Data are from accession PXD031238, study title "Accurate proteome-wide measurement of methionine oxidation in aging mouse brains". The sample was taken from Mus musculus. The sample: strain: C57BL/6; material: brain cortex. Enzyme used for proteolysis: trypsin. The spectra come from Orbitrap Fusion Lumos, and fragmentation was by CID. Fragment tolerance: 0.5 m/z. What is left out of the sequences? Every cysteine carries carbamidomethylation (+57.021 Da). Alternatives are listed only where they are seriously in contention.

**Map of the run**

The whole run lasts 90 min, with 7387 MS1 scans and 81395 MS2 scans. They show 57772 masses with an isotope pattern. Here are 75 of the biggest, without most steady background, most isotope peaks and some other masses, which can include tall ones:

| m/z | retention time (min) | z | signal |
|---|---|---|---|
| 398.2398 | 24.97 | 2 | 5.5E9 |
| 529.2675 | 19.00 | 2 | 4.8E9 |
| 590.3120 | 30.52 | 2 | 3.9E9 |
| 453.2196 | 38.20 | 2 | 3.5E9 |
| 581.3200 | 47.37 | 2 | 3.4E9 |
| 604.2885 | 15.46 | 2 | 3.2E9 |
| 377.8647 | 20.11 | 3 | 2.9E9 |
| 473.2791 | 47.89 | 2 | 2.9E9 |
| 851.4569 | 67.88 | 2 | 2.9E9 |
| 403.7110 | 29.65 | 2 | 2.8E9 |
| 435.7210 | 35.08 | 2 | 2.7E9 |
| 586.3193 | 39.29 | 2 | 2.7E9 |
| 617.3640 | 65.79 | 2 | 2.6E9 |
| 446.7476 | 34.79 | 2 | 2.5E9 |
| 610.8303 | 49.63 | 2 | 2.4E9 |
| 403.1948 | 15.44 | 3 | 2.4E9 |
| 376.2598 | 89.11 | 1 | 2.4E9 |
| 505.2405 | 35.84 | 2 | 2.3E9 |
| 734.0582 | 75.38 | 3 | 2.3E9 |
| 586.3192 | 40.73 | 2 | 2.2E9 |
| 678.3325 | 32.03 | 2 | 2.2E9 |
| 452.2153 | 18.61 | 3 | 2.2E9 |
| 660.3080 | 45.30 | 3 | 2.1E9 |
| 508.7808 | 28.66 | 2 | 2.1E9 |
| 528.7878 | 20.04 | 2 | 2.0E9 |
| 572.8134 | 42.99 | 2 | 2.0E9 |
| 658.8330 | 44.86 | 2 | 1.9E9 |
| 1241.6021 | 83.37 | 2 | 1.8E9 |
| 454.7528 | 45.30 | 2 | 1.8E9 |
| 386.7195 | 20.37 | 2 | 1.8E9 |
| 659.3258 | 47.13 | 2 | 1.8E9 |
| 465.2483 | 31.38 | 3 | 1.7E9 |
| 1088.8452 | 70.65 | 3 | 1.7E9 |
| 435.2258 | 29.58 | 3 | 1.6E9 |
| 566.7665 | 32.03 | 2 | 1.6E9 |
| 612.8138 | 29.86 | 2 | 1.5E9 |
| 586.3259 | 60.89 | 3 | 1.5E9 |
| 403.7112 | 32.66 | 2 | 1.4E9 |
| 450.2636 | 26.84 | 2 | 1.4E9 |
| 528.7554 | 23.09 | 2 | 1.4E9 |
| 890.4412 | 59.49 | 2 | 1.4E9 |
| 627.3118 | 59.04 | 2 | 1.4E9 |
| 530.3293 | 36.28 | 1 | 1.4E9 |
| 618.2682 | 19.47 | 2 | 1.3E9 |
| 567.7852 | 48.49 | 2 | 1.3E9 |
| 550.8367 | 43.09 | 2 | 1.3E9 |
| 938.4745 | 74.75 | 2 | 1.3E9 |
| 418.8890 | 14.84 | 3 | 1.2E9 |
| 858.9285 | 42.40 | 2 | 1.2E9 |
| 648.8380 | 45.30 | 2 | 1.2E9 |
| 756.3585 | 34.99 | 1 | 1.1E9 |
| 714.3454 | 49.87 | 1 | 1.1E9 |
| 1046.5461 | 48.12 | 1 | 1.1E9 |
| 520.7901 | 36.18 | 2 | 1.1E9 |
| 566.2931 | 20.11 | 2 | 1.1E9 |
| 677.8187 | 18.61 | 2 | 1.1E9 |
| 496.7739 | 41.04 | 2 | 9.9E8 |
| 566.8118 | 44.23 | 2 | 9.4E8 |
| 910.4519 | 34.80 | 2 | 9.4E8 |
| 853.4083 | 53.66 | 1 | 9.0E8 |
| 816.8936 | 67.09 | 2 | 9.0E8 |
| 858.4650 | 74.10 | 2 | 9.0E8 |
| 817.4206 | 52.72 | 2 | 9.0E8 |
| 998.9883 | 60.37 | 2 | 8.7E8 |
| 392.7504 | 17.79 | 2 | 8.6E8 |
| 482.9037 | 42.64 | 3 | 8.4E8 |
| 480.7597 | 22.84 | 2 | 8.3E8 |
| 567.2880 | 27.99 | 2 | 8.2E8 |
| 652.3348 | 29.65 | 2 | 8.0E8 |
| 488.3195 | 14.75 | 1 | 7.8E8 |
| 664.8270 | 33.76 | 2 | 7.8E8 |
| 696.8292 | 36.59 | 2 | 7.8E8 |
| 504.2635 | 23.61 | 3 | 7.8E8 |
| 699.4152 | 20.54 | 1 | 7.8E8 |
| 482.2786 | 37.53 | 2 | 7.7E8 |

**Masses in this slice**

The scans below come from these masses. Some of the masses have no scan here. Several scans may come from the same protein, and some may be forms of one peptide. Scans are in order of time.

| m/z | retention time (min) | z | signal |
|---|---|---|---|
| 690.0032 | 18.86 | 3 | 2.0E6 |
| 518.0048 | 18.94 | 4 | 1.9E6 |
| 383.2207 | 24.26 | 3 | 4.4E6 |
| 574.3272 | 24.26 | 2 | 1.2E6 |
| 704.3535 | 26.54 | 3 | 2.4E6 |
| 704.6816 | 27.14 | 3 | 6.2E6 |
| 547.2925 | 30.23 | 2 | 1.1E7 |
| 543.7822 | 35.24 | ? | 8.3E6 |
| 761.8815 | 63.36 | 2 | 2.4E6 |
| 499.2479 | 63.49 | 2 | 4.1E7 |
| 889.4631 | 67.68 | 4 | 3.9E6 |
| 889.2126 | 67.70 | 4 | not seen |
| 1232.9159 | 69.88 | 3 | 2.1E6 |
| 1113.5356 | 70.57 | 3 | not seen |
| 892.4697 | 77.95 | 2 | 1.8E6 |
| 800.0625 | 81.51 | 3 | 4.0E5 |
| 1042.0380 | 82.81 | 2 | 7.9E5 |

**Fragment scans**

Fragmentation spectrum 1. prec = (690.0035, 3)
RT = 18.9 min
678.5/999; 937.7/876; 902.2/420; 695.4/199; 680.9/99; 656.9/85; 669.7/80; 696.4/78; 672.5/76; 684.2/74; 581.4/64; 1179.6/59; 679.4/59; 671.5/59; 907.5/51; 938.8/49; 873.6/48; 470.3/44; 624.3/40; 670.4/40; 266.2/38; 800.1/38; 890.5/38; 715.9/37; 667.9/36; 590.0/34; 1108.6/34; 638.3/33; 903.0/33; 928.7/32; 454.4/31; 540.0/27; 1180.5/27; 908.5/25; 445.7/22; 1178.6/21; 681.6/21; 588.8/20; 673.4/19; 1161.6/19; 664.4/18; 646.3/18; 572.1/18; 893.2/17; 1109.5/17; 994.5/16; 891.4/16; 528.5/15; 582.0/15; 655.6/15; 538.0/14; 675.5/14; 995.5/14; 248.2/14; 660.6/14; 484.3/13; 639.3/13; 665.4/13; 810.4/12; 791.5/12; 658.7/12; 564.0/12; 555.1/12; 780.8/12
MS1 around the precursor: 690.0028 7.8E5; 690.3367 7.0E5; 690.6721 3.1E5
Fragment annotation:
b3 266.2
b9^2 445.7
y9^2 454.4
y4 470.3
y12^2 590.0
y6 638.3
y6+i 639.3
b14-H2O^2 678.5
y7 695.4
y7+i 696.4
b15^2 715.9
b17^2 800.1
y17^2 873.6
y18^2 902.2
y9 907.5
y9+i 908.5
y19^2 937.7
y10 994.5
y12 1178.6
What it could be:
1. GHAGGQRPEPSSPDGPAPPTR (very strong)
From: GTP-binding protein REM 2 (Rem2, Q8VEL9)

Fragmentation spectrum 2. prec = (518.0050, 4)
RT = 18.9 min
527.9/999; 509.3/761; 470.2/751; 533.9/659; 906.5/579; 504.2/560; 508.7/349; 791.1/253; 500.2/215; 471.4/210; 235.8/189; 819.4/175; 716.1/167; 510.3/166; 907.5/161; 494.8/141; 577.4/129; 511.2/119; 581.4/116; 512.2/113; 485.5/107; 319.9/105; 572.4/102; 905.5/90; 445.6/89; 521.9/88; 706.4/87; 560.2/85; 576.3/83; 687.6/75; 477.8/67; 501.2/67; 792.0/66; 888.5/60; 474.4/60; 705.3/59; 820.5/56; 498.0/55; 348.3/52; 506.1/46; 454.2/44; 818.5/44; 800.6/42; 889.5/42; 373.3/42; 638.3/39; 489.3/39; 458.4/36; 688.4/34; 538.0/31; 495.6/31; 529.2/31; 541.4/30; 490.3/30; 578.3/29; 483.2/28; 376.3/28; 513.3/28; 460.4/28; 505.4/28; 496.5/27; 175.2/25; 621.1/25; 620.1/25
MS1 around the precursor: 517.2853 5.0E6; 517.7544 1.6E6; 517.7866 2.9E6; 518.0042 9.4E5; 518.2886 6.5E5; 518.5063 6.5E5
Fragment annotation:
y1 175.2
y4^2 235.8
y6^2 319.9
y3 373.3
y4 470.2
y4+i 471.4
b10-H2O^2 485.5
y10^2 498.0
b17^3 533.9
b11^2 538.0
b12-H2O^2 572.4
b12^2 581.4
y6 638.3
b14^2 687.6
b15^2 716.1
b17-H2O^2 791.1
What it could be:
1. GHAGGQRPEPSSPDGPAPPTR with an M+1 precursor (very strong)
From: GTP-binding protein REM 2 (Rem2, Q8VEL9)

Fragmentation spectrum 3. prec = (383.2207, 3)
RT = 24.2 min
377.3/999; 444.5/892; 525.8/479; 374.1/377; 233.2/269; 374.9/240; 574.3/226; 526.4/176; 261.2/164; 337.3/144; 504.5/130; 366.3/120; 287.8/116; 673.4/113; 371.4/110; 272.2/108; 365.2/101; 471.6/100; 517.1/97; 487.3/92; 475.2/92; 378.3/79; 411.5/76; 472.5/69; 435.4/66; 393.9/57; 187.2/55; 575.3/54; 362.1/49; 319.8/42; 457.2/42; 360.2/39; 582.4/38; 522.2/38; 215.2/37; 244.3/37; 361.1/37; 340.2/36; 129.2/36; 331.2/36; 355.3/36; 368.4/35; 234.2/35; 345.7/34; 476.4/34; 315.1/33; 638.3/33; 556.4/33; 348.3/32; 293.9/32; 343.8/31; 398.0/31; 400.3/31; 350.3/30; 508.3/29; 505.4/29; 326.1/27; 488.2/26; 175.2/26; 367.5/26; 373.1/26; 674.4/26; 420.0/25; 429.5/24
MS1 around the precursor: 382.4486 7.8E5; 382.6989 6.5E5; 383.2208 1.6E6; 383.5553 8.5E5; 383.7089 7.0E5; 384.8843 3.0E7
Fragment annotation:
y1 175.2
a2 233.2
b2 261.2
y2 272.2
y5^2 or b5^2 287.8
y6^2 337.3
b3 362.1
parent-H2O^3 377.3
y3 400.3
y8^2 444.5
b4-H2O 457.2
b4 475.2
b4+i 476.4
y4 487.3
y4+i 488.2
y9-H2O^2 517.1
y9^2 525.8
y5 or b5 574.3
y6 673.4
y6+i 674.4
What it could be:
1. PYTIVSSKPR (very strong)
From: NADH dehydrogenase [ubiquinone] 1 beta subcomplex subunit 6 (Ndufb6, Q3UIU2)

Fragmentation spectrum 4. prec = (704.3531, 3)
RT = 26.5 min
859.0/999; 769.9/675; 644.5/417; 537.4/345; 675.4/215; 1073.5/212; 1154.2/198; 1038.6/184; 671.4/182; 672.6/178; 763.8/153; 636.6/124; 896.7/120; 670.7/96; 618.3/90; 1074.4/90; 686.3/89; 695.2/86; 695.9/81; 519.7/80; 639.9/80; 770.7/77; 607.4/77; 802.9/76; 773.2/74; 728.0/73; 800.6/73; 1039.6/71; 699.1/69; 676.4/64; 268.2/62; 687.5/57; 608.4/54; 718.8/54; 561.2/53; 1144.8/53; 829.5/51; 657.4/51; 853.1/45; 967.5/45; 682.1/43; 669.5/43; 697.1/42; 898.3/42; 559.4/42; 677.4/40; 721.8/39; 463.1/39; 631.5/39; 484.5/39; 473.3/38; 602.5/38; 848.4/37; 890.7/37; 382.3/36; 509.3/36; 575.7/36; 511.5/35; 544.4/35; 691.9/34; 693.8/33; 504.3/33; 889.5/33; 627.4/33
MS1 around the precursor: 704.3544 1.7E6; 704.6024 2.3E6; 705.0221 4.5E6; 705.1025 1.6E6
Fragment annotation:
y5 504.3
y12^2 537.4
y6 561.2
y7 618.3
b14^2 669.5
y15-H2O^2 or y15-NH3^2 670.7
y8 675.4
y8+i 676.4
y16^2 728.0
y17^2 763.8
y10 889.5
b10 967.5
b11 1038.6
b11+i 1039.6
y12 1073.5
y12+i 1074.4
What it could be:
1. IKTDGAAPNVAPSDVGGGGGTNR (strong)
From: Contactin-1 (Cntn1, P12960)

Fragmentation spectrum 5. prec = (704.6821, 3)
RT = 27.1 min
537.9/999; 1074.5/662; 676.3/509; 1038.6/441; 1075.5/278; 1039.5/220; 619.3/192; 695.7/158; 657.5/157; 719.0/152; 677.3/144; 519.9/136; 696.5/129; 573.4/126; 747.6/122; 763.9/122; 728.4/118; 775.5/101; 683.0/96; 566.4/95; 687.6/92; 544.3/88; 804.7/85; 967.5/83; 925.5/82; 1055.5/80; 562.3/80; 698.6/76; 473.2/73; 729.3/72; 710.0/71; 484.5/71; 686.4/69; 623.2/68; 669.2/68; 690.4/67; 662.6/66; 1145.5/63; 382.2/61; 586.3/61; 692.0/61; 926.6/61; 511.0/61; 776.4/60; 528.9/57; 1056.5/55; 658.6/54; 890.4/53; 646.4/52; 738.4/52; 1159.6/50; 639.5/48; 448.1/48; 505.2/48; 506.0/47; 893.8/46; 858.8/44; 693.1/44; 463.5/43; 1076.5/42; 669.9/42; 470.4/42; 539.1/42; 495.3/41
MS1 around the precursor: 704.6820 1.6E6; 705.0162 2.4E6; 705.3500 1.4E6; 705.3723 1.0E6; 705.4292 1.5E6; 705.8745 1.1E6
Compared with scan 4, this peptide measures about 0.99 Da heavier. The peaks in common include that scan's b10, b11, y12^2, y16^2 and y17^2.
Fragment annotation:
y4 448.1
y5 505.2
b11^2 519.9
y12^2 537.9
y6-H2O 544.3
y6 562.3
y13^2 573.4
b6 586.3
y7 619.3
b7-H2O 639.5
b7 657.5
b7+i 658.6
y8 676.3
y8+i 677.3
b15^2 719.0
y16^2 728.4
b16^2 747.6
y17^2 763.9
y9 775.5
y9+i 776.4
b18^2 804.7
y10 890.4
b10 967.5
b11 1038.6
b11+i 1039.5
y12 1074.5
y12+i 1075.5
y13 1145.5
What it could be:
1. IKTDGAAPNVAPSDVGGGGGTN(deam)R (strong)
From: Contactin-1 (Cntn1, P12960)

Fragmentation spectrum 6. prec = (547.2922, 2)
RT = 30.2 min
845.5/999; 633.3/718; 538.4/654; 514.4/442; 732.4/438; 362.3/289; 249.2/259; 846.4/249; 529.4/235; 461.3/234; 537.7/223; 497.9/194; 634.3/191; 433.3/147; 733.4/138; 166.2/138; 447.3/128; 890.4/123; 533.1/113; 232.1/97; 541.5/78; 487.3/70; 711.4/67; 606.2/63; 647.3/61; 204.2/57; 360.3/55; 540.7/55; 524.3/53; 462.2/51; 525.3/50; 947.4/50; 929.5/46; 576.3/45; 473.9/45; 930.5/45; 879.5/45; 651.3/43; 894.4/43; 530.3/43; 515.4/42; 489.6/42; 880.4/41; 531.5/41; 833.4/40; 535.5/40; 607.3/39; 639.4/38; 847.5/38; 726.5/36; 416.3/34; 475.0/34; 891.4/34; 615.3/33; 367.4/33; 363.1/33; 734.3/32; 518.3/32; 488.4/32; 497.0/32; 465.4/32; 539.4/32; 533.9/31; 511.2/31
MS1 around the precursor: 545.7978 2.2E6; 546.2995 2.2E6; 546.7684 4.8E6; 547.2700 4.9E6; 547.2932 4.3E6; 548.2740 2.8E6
Fragment annotation:
y2 204.2
y5 447.3
y6 576.3
y7-H2O 615.3
y7 633.3
y7+i 634.3
y8 732.4
y8+i 733.4
y9 845.5
y9+i 846.4
What it could be:
1. VM(ox)LVGESGVGK with an M+2 precursor (very strong)
From: GTP-binding protein REM 2 (Rem2, Q8VEL9)

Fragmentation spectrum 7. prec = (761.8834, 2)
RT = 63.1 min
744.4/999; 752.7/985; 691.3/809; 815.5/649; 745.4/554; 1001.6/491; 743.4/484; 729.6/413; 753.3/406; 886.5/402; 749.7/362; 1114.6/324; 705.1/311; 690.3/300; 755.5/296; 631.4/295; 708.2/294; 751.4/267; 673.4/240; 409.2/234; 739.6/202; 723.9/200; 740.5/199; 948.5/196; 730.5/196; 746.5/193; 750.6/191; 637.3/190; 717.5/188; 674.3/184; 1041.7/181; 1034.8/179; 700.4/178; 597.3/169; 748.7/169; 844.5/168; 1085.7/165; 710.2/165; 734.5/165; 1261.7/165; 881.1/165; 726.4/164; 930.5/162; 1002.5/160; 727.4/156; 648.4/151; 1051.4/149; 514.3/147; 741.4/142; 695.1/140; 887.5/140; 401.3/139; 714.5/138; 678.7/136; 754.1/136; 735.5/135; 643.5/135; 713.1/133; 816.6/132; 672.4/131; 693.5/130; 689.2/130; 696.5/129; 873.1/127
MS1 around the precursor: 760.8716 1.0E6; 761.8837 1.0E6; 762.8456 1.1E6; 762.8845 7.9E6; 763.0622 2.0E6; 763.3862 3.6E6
Fragment annotation:
y3 401.3
b3 409.2
y4 514.3
y11^2 631.4
b5 637.3
y5 643.5
b6-H2O 690.3
b6-NH3 691.3
y6 700.4
y12^2 705.1
parent-H2O^2 752.7
y7 815.5
y7+i 816.6
y8 886.5
y8+i 887.5
y9 1001.6
y9+i 1002.5
y10 1114.6
y11 1261.7
What it could be:
1. NFM(ox)LDAN(deam)GELLIR (very strong)
From: Contactin-1 (Cntn1, P12960)

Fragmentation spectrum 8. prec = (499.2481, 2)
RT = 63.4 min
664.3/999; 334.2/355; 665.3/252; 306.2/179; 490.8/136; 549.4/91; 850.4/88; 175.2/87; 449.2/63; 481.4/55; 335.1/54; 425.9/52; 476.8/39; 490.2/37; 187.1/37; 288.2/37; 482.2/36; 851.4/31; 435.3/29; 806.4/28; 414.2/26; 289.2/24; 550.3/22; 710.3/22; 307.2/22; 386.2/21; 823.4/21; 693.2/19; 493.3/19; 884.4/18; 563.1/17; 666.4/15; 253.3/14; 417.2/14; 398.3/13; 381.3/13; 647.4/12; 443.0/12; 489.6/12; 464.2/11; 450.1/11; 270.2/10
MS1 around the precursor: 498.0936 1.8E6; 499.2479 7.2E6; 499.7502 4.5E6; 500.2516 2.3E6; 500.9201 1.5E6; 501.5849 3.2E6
Fragment annotation:
y1 175.2
y2 288.2
a2 306.2
b2 334.2
y6^2 425.9
y3 435.3
b3 449.2
b3+i 450.1
parent-H2O^2 490.2
y4 549.4
y4+i 550.3
y5 664.3
y5+i 665.3
b5 710.3
b6-NH3 806.4
b6 823.4
y6 850.4
y6+i 851.4
What it could be:
1. FWDNFLR (very strong)
From: NADH dehydrogenase [ubiquinone] 1 beta subcomplex subunit 6 (Ndufb6, Q3UIU2)

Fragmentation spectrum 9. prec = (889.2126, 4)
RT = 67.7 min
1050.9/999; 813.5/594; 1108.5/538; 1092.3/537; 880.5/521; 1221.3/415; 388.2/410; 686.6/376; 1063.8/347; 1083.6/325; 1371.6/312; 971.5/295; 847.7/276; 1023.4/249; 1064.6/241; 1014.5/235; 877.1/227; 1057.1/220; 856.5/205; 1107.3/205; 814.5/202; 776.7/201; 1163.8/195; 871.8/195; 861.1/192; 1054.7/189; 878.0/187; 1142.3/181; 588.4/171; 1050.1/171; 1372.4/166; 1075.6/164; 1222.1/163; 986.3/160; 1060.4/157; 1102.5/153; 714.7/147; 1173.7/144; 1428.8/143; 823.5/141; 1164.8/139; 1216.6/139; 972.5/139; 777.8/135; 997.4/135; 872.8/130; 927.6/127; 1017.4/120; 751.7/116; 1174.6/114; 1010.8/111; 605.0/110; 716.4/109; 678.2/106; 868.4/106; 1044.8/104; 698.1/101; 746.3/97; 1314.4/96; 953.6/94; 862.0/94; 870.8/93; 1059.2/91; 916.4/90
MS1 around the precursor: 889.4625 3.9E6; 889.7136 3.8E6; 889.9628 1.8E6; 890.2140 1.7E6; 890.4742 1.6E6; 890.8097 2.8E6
Fragment annotation:
y4 388.2
y6 588.4
b11^2 605.0
b12^2 686.6
y7 716.4
y8 813.5
y8+i 814.5
y9 927.6
b18^2 986.3
y10 1014.5
y20^2 1063.8
y21^2 1092.3
b20^2 1107.3
b21^2 1163.8
y22^2 1173.7
b22^2 1221.3
b24^2 1314.4
b12 or b25^2 1371.6
b13 1428.8
What it could be:
1. LITKPQNLNDAYGPPSNFLEIDVSNPQTVGVGR (strong)
From: Sorting nexin-3 (Snx3, O70492)

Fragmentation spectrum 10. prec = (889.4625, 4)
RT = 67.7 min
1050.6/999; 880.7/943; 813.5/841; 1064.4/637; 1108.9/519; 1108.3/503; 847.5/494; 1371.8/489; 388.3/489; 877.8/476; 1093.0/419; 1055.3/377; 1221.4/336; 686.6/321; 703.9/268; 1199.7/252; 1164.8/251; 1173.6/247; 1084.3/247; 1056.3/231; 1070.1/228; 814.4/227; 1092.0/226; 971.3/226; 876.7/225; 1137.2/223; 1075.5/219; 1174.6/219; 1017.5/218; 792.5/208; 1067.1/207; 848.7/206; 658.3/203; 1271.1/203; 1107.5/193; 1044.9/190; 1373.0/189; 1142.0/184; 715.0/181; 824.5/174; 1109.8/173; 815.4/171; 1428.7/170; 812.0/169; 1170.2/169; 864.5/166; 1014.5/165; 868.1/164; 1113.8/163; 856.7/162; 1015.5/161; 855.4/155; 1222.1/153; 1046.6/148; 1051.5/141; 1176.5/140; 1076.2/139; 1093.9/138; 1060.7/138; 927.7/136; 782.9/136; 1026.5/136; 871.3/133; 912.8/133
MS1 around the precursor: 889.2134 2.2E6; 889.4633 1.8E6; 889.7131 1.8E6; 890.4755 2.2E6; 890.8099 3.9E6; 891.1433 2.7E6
Fragment annotation:
y4 388.3
b12^2 686.6
b13^2 715.0
y15^2 792.5
b15^2 812.0
y8 813.5
y8+i 814.4
b16^2 855.4
b17^2 912.8
y9 927.7
y10 1014.5
y21^2 1092.0
b20^2 1107.5
y11 1113.8
y22^2 1173.6
b22^2 1221.4
b23^2 1271.1
b12 1371.8
b13 1428.7
What it could be:
1. LITKPQNLNDAYGPPSNFLEIDVSNPQTVGVGR with an M+1 precursor (moderate)
2. LITKPQNLNDAYGPPSN(deam)FLEIDVSNPQTVGVGR (very weak)
From: Sorting nexin-3 (Snx3, O70492)

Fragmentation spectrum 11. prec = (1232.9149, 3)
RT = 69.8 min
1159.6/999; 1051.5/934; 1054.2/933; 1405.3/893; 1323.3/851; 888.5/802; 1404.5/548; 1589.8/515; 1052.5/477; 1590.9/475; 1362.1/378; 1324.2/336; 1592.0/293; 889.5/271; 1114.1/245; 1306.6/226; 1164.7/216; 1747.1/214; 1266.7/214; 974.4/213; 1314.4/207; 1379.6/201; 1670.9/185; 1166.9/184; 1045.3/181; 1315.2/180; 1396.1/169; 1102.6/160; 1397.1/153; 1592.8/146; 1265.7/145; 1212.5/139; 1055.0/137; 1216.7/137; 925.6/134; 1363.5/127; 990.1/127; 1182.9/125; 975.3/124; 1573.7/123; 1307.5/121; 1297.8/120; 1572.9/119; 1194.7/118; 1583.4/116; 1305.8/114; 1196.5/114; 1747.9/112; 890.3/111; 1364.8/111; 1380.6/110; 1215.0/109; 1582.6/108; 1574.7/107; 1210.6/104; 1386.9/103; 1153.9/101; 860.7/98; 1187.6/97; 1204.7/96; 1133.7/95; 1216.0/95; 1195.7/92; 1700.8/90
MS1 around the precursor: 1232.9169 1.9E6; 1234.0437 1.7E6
Fragment annotation:
y8 888.5
y8+i 889.5
b17^2 925.6
b9 974.4
b9+i 975.3
b18^2 990.1
y9 1051.5
y9+i 1052.5
b19^2 1054.2
b10 or b20^2 1102.6
y10 1164.7
y11 1265.7
b23^2 1266.7
y23^2 1297.8
b12 1306.6
b12+i 1307.5
b24^2 1323.3
y24^2 1362.1
b13 1363.5
y12 1379.6
y12+i 1380.6
b25^2 1404.5
y14 1589.8
y14+i 1590.9
b31^2 1747.1
What it could be:
1. YGHGVSEEDKGFGPIFEEQPINTIYPEESLEGK with an M+1 precursor (strong)
From: Contactin-1 (Cntn1, P12960)

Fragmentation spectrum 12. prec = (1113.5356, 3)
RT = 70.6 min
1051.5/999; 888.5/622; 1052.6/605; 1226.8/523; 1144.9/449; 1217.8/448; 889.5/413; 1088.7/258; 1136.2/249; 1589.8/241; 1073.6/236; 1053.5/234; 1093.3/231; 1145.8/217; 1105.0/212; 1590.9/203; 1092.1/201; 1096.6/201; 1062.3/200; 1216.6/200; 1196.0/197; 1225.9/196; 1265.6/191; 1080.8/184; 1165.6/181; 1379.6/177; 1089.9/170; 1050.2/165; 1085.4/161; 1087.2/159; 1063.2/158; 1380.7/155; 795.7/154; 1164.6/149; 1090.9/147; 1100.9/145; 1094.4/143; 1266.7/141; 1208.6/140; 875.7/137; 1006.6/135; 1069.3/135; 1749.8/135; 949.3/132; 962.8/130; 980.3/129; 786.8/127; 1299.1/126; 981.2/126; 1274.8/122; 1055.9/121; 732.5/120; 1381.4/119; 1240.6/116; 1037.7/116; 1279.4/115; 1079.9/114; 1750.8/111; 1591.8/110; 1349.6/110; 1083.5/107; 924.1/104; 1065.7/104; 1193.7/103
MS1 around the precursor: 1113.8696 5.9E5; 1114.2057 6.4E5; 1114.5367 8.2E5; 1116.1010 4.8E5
Fragment annotation:
b16^2 875.7
y8 888.5
y8+i 889.5
y16^2 or b17^2 924.1
b10 1006.6
b19^2 1037.7
y9 1051.5
y9+i 1052.6
y18^2 1062.3
b21^2 1144.9
y10 1164.6
b12 1216.6
y11 1265.6
y11+i 1266.7
b23^2 1274.8
y12 1379.6
y12+i 1380.7
y14 1589.8
y14+i 1590.9
b16 1749.8
b16+i 1750.8
What it could be:
1. GVSEEDKGFGPIFEEQPINTIYPEESLEGK (strong)
From: Contactin-1 (Cntn1, P12960)

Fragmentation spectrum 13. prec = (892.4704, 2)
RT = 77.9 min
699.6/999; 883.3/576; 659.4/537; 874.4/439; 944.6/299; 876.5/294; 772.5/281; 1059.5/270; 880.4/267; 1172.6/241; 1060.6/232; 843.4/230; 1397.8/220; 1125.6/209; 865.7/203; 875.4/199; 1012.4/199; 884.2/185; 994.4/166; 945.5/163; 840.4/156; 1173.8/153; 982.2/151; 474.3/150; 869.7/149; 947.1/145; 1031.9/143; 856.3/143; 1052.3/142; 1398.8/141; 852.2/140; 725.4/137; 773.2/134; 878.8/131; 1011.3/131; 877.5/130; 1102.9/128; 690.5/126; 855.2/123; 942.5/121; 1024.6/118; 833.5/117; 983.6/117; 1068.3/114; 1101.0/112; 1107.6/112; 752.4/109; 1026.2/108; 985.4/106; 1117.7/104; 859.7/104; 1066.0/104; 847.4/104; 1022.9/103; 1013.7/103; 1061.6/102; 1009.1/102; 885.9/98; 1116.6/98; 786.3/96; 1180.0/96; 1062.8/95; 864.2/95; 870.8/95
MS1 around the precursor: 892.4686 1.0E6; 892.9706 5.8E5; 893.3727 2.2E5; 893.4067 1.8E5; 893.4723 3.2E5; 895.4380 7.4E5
Fragment annotation:
y3 474.3
y5 659.4
y12^2 699.6
b7 725.4
y6 772.5
b8 840.4
y7 843.4
parent-H2O^2 883.3
y8 944.6
y8+i 945.5
b10-H2O 994.4
b10 1012.4
y9 1059.5
b11-H2O 1107.6
b11 1125.6
y10 1172.6
y12 1397.8
y12+i 1398.8
What it could be:
1. LTGDPQLDTAIGQWLR (very strong)
From: Glucose 1,6-bisphosphate synthase (Pgm2l1, Q8CAA7)

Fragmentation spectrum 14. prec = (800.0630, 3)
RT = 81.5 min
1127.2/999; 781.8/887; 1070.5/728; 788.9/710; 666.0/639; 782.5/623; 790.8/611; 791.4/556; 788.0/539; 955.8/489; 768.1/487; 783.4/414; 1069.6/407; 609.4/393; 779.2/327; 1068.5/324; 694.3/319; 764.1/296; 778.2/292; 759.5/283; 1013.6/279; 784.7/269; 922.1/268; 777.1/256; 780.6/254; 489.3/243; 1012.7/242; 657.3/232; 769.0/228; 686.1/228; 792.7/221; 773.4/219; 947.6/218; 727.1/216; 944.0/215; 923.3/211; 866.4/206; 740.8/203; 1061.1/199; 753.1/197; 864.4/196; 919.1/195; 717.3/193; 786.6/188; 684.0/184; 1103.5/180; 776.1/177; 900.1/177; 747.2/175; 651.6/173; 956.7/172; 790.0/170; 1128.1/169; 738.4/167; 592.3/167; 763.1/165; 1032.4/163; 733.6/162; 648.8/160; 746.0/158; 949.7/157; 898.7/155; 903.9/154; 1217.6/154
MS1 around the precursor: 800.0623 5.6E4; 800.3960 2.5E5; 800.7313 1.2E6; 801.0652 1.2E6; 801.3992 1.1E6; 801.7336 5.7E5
Fragment annotation:
y4 489.3
b11^2 609.4
b12^2 666.0
y12^2 684.0
b13^2 694.3
y6 717.3
b14^2 768.1
y7 864.4
b17^2 955.8
b9 1032.4
y9 1068.5
b19^2 1069.6
b10 1103.5
b11 1217.6
What it could be:
1. N(deam)GIGYHYILANLGFM(ox)DIDLNK (moderate)
From: Glutamate receptor 1 (Gria1, P23818), if the peptide is right

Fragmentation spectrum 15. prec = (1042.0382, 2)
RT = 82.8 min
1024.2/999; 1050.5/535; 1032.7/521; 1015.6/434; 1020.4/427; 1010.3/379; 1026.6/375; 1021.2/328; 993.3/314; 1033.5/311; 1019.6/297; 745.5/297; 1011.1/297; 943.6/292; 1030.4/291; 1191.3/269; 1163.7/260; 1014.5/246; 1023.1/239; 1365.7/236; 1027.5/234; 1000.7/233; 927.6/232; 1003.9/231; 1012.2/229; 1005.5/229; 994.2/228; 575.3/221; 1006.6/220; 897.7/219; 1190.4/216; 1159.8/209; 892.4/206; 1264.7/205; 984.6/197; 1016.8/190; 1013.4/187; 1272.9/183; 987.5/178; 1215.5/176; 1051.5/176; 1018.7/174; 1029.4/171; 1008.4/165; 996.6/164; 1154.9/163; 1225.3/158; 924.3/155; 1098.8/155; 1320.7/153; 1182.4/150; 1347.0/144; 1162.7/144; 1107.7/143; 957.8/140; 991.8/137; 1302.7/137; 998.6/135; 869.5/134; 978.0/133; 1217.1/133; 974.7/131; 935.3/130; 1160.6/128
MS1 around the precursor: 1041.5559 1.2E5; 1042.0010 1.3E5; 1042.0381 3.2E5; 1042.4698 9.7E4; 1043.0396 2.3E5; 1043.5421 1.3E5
Fragment annotation:
y5 575.3
y7 745.5
y8 892.4
y9 993.3
y9+i 994.2
parent-H2O^2 1032.7
y10 1050.5
y10+i 1051.5
y11 1163.7
y12 1264.7
b12-H2O 1320.7
y13 1365.7
What it could be:
1. LFSEIQTTLGTFGLN(deam)GLDR (strong)
From: WASH complex subunit 5 (Washc5, Q8C2E7)

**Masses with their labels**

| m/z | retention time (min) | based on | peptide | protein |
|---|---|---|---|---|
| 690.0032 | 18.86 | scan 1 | GHAGGQRPEPSSPDGPAPPTR | Rem2 |
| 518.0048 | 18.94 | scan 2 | GHAGGQRPEPSSPDGPAPPTR with an M+1 precursor | Rem2 |
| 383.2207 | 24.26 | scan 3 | PYTIVSSKPR | Ndufb6 |
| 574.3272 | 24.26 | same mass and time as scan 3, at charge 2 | PYTIVSSKPR | Ndufb6 |
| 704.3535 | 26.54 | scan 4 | IKTDGAAPNVAPSDVGGGGGTNR | Cntn1 |
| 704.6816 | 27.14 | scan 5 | IKTDGAAPNVAPSDVGGGGGTN(deam)R | Cntn1 |
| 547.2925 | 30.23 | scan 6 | VM(ox)LVGESGVGK with an M+2 precursor | Rem2 |
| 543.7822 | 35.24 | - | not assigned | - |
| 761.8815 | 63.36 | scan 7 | NFM(ox)LDAN(deam)GELLIR | Cntn1 |
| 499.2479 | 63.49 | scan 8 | FWDNFLR | Ndufb6 |
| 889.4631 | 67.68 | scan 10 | LITKPQNLNDAYGPPSNFLEIDVSNPQTVGVGR with an M+1 precursor (uncertain) | Snx3 |
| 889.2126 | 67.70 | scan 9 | LITKPQNLNDAYGPPSNFLEIDVSNPQTVGVGR | Snx3 |
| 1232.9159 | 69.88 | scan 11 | YGHGVSEEDKGFGPIFEEQPINTIYPEESLEGK with an M+1 precursor | Cntn1 |
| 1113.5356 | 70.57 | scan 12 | GVSEEDKGFGPIFEEQPINTIYPEESLEGK | Cntn1 |
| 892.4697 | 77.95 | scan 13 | LTGDPQLDTAIGQWLR | Pgm2l1 |
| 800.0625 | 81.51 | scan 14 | N(deam)GIGYHYILANLGFM(ox)DIDLNK (uncertain) | Gria1, if the peptide is right |
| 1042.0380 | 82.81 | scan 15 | LFSEIQTTLGTFGLN(deam)GLDR | Washc5 |

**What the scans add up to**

- Scans 1, 2 and 6: 2 peptides of GTP-binding protein REM 2 (Rem2, Q8VEL9). These scans cover residues 118-128 and 285-305 of its 341 residues.
- Scans 3 and 8: 2 peptides of NADH dehydrogenase [ubiquinone] 1 beta subcomplex subunit 6 (Ndufb6, Q3UIU2). These scans cover residues 46-52 and 94-103 of its 128 residues.
- Scans 4, 5, 7, 11 and 12: 4 peptides of Contactin-1 (Cntn1, P12960). These scans cover residues 28-60, 561-573 and 701-723 of its 1020 residues.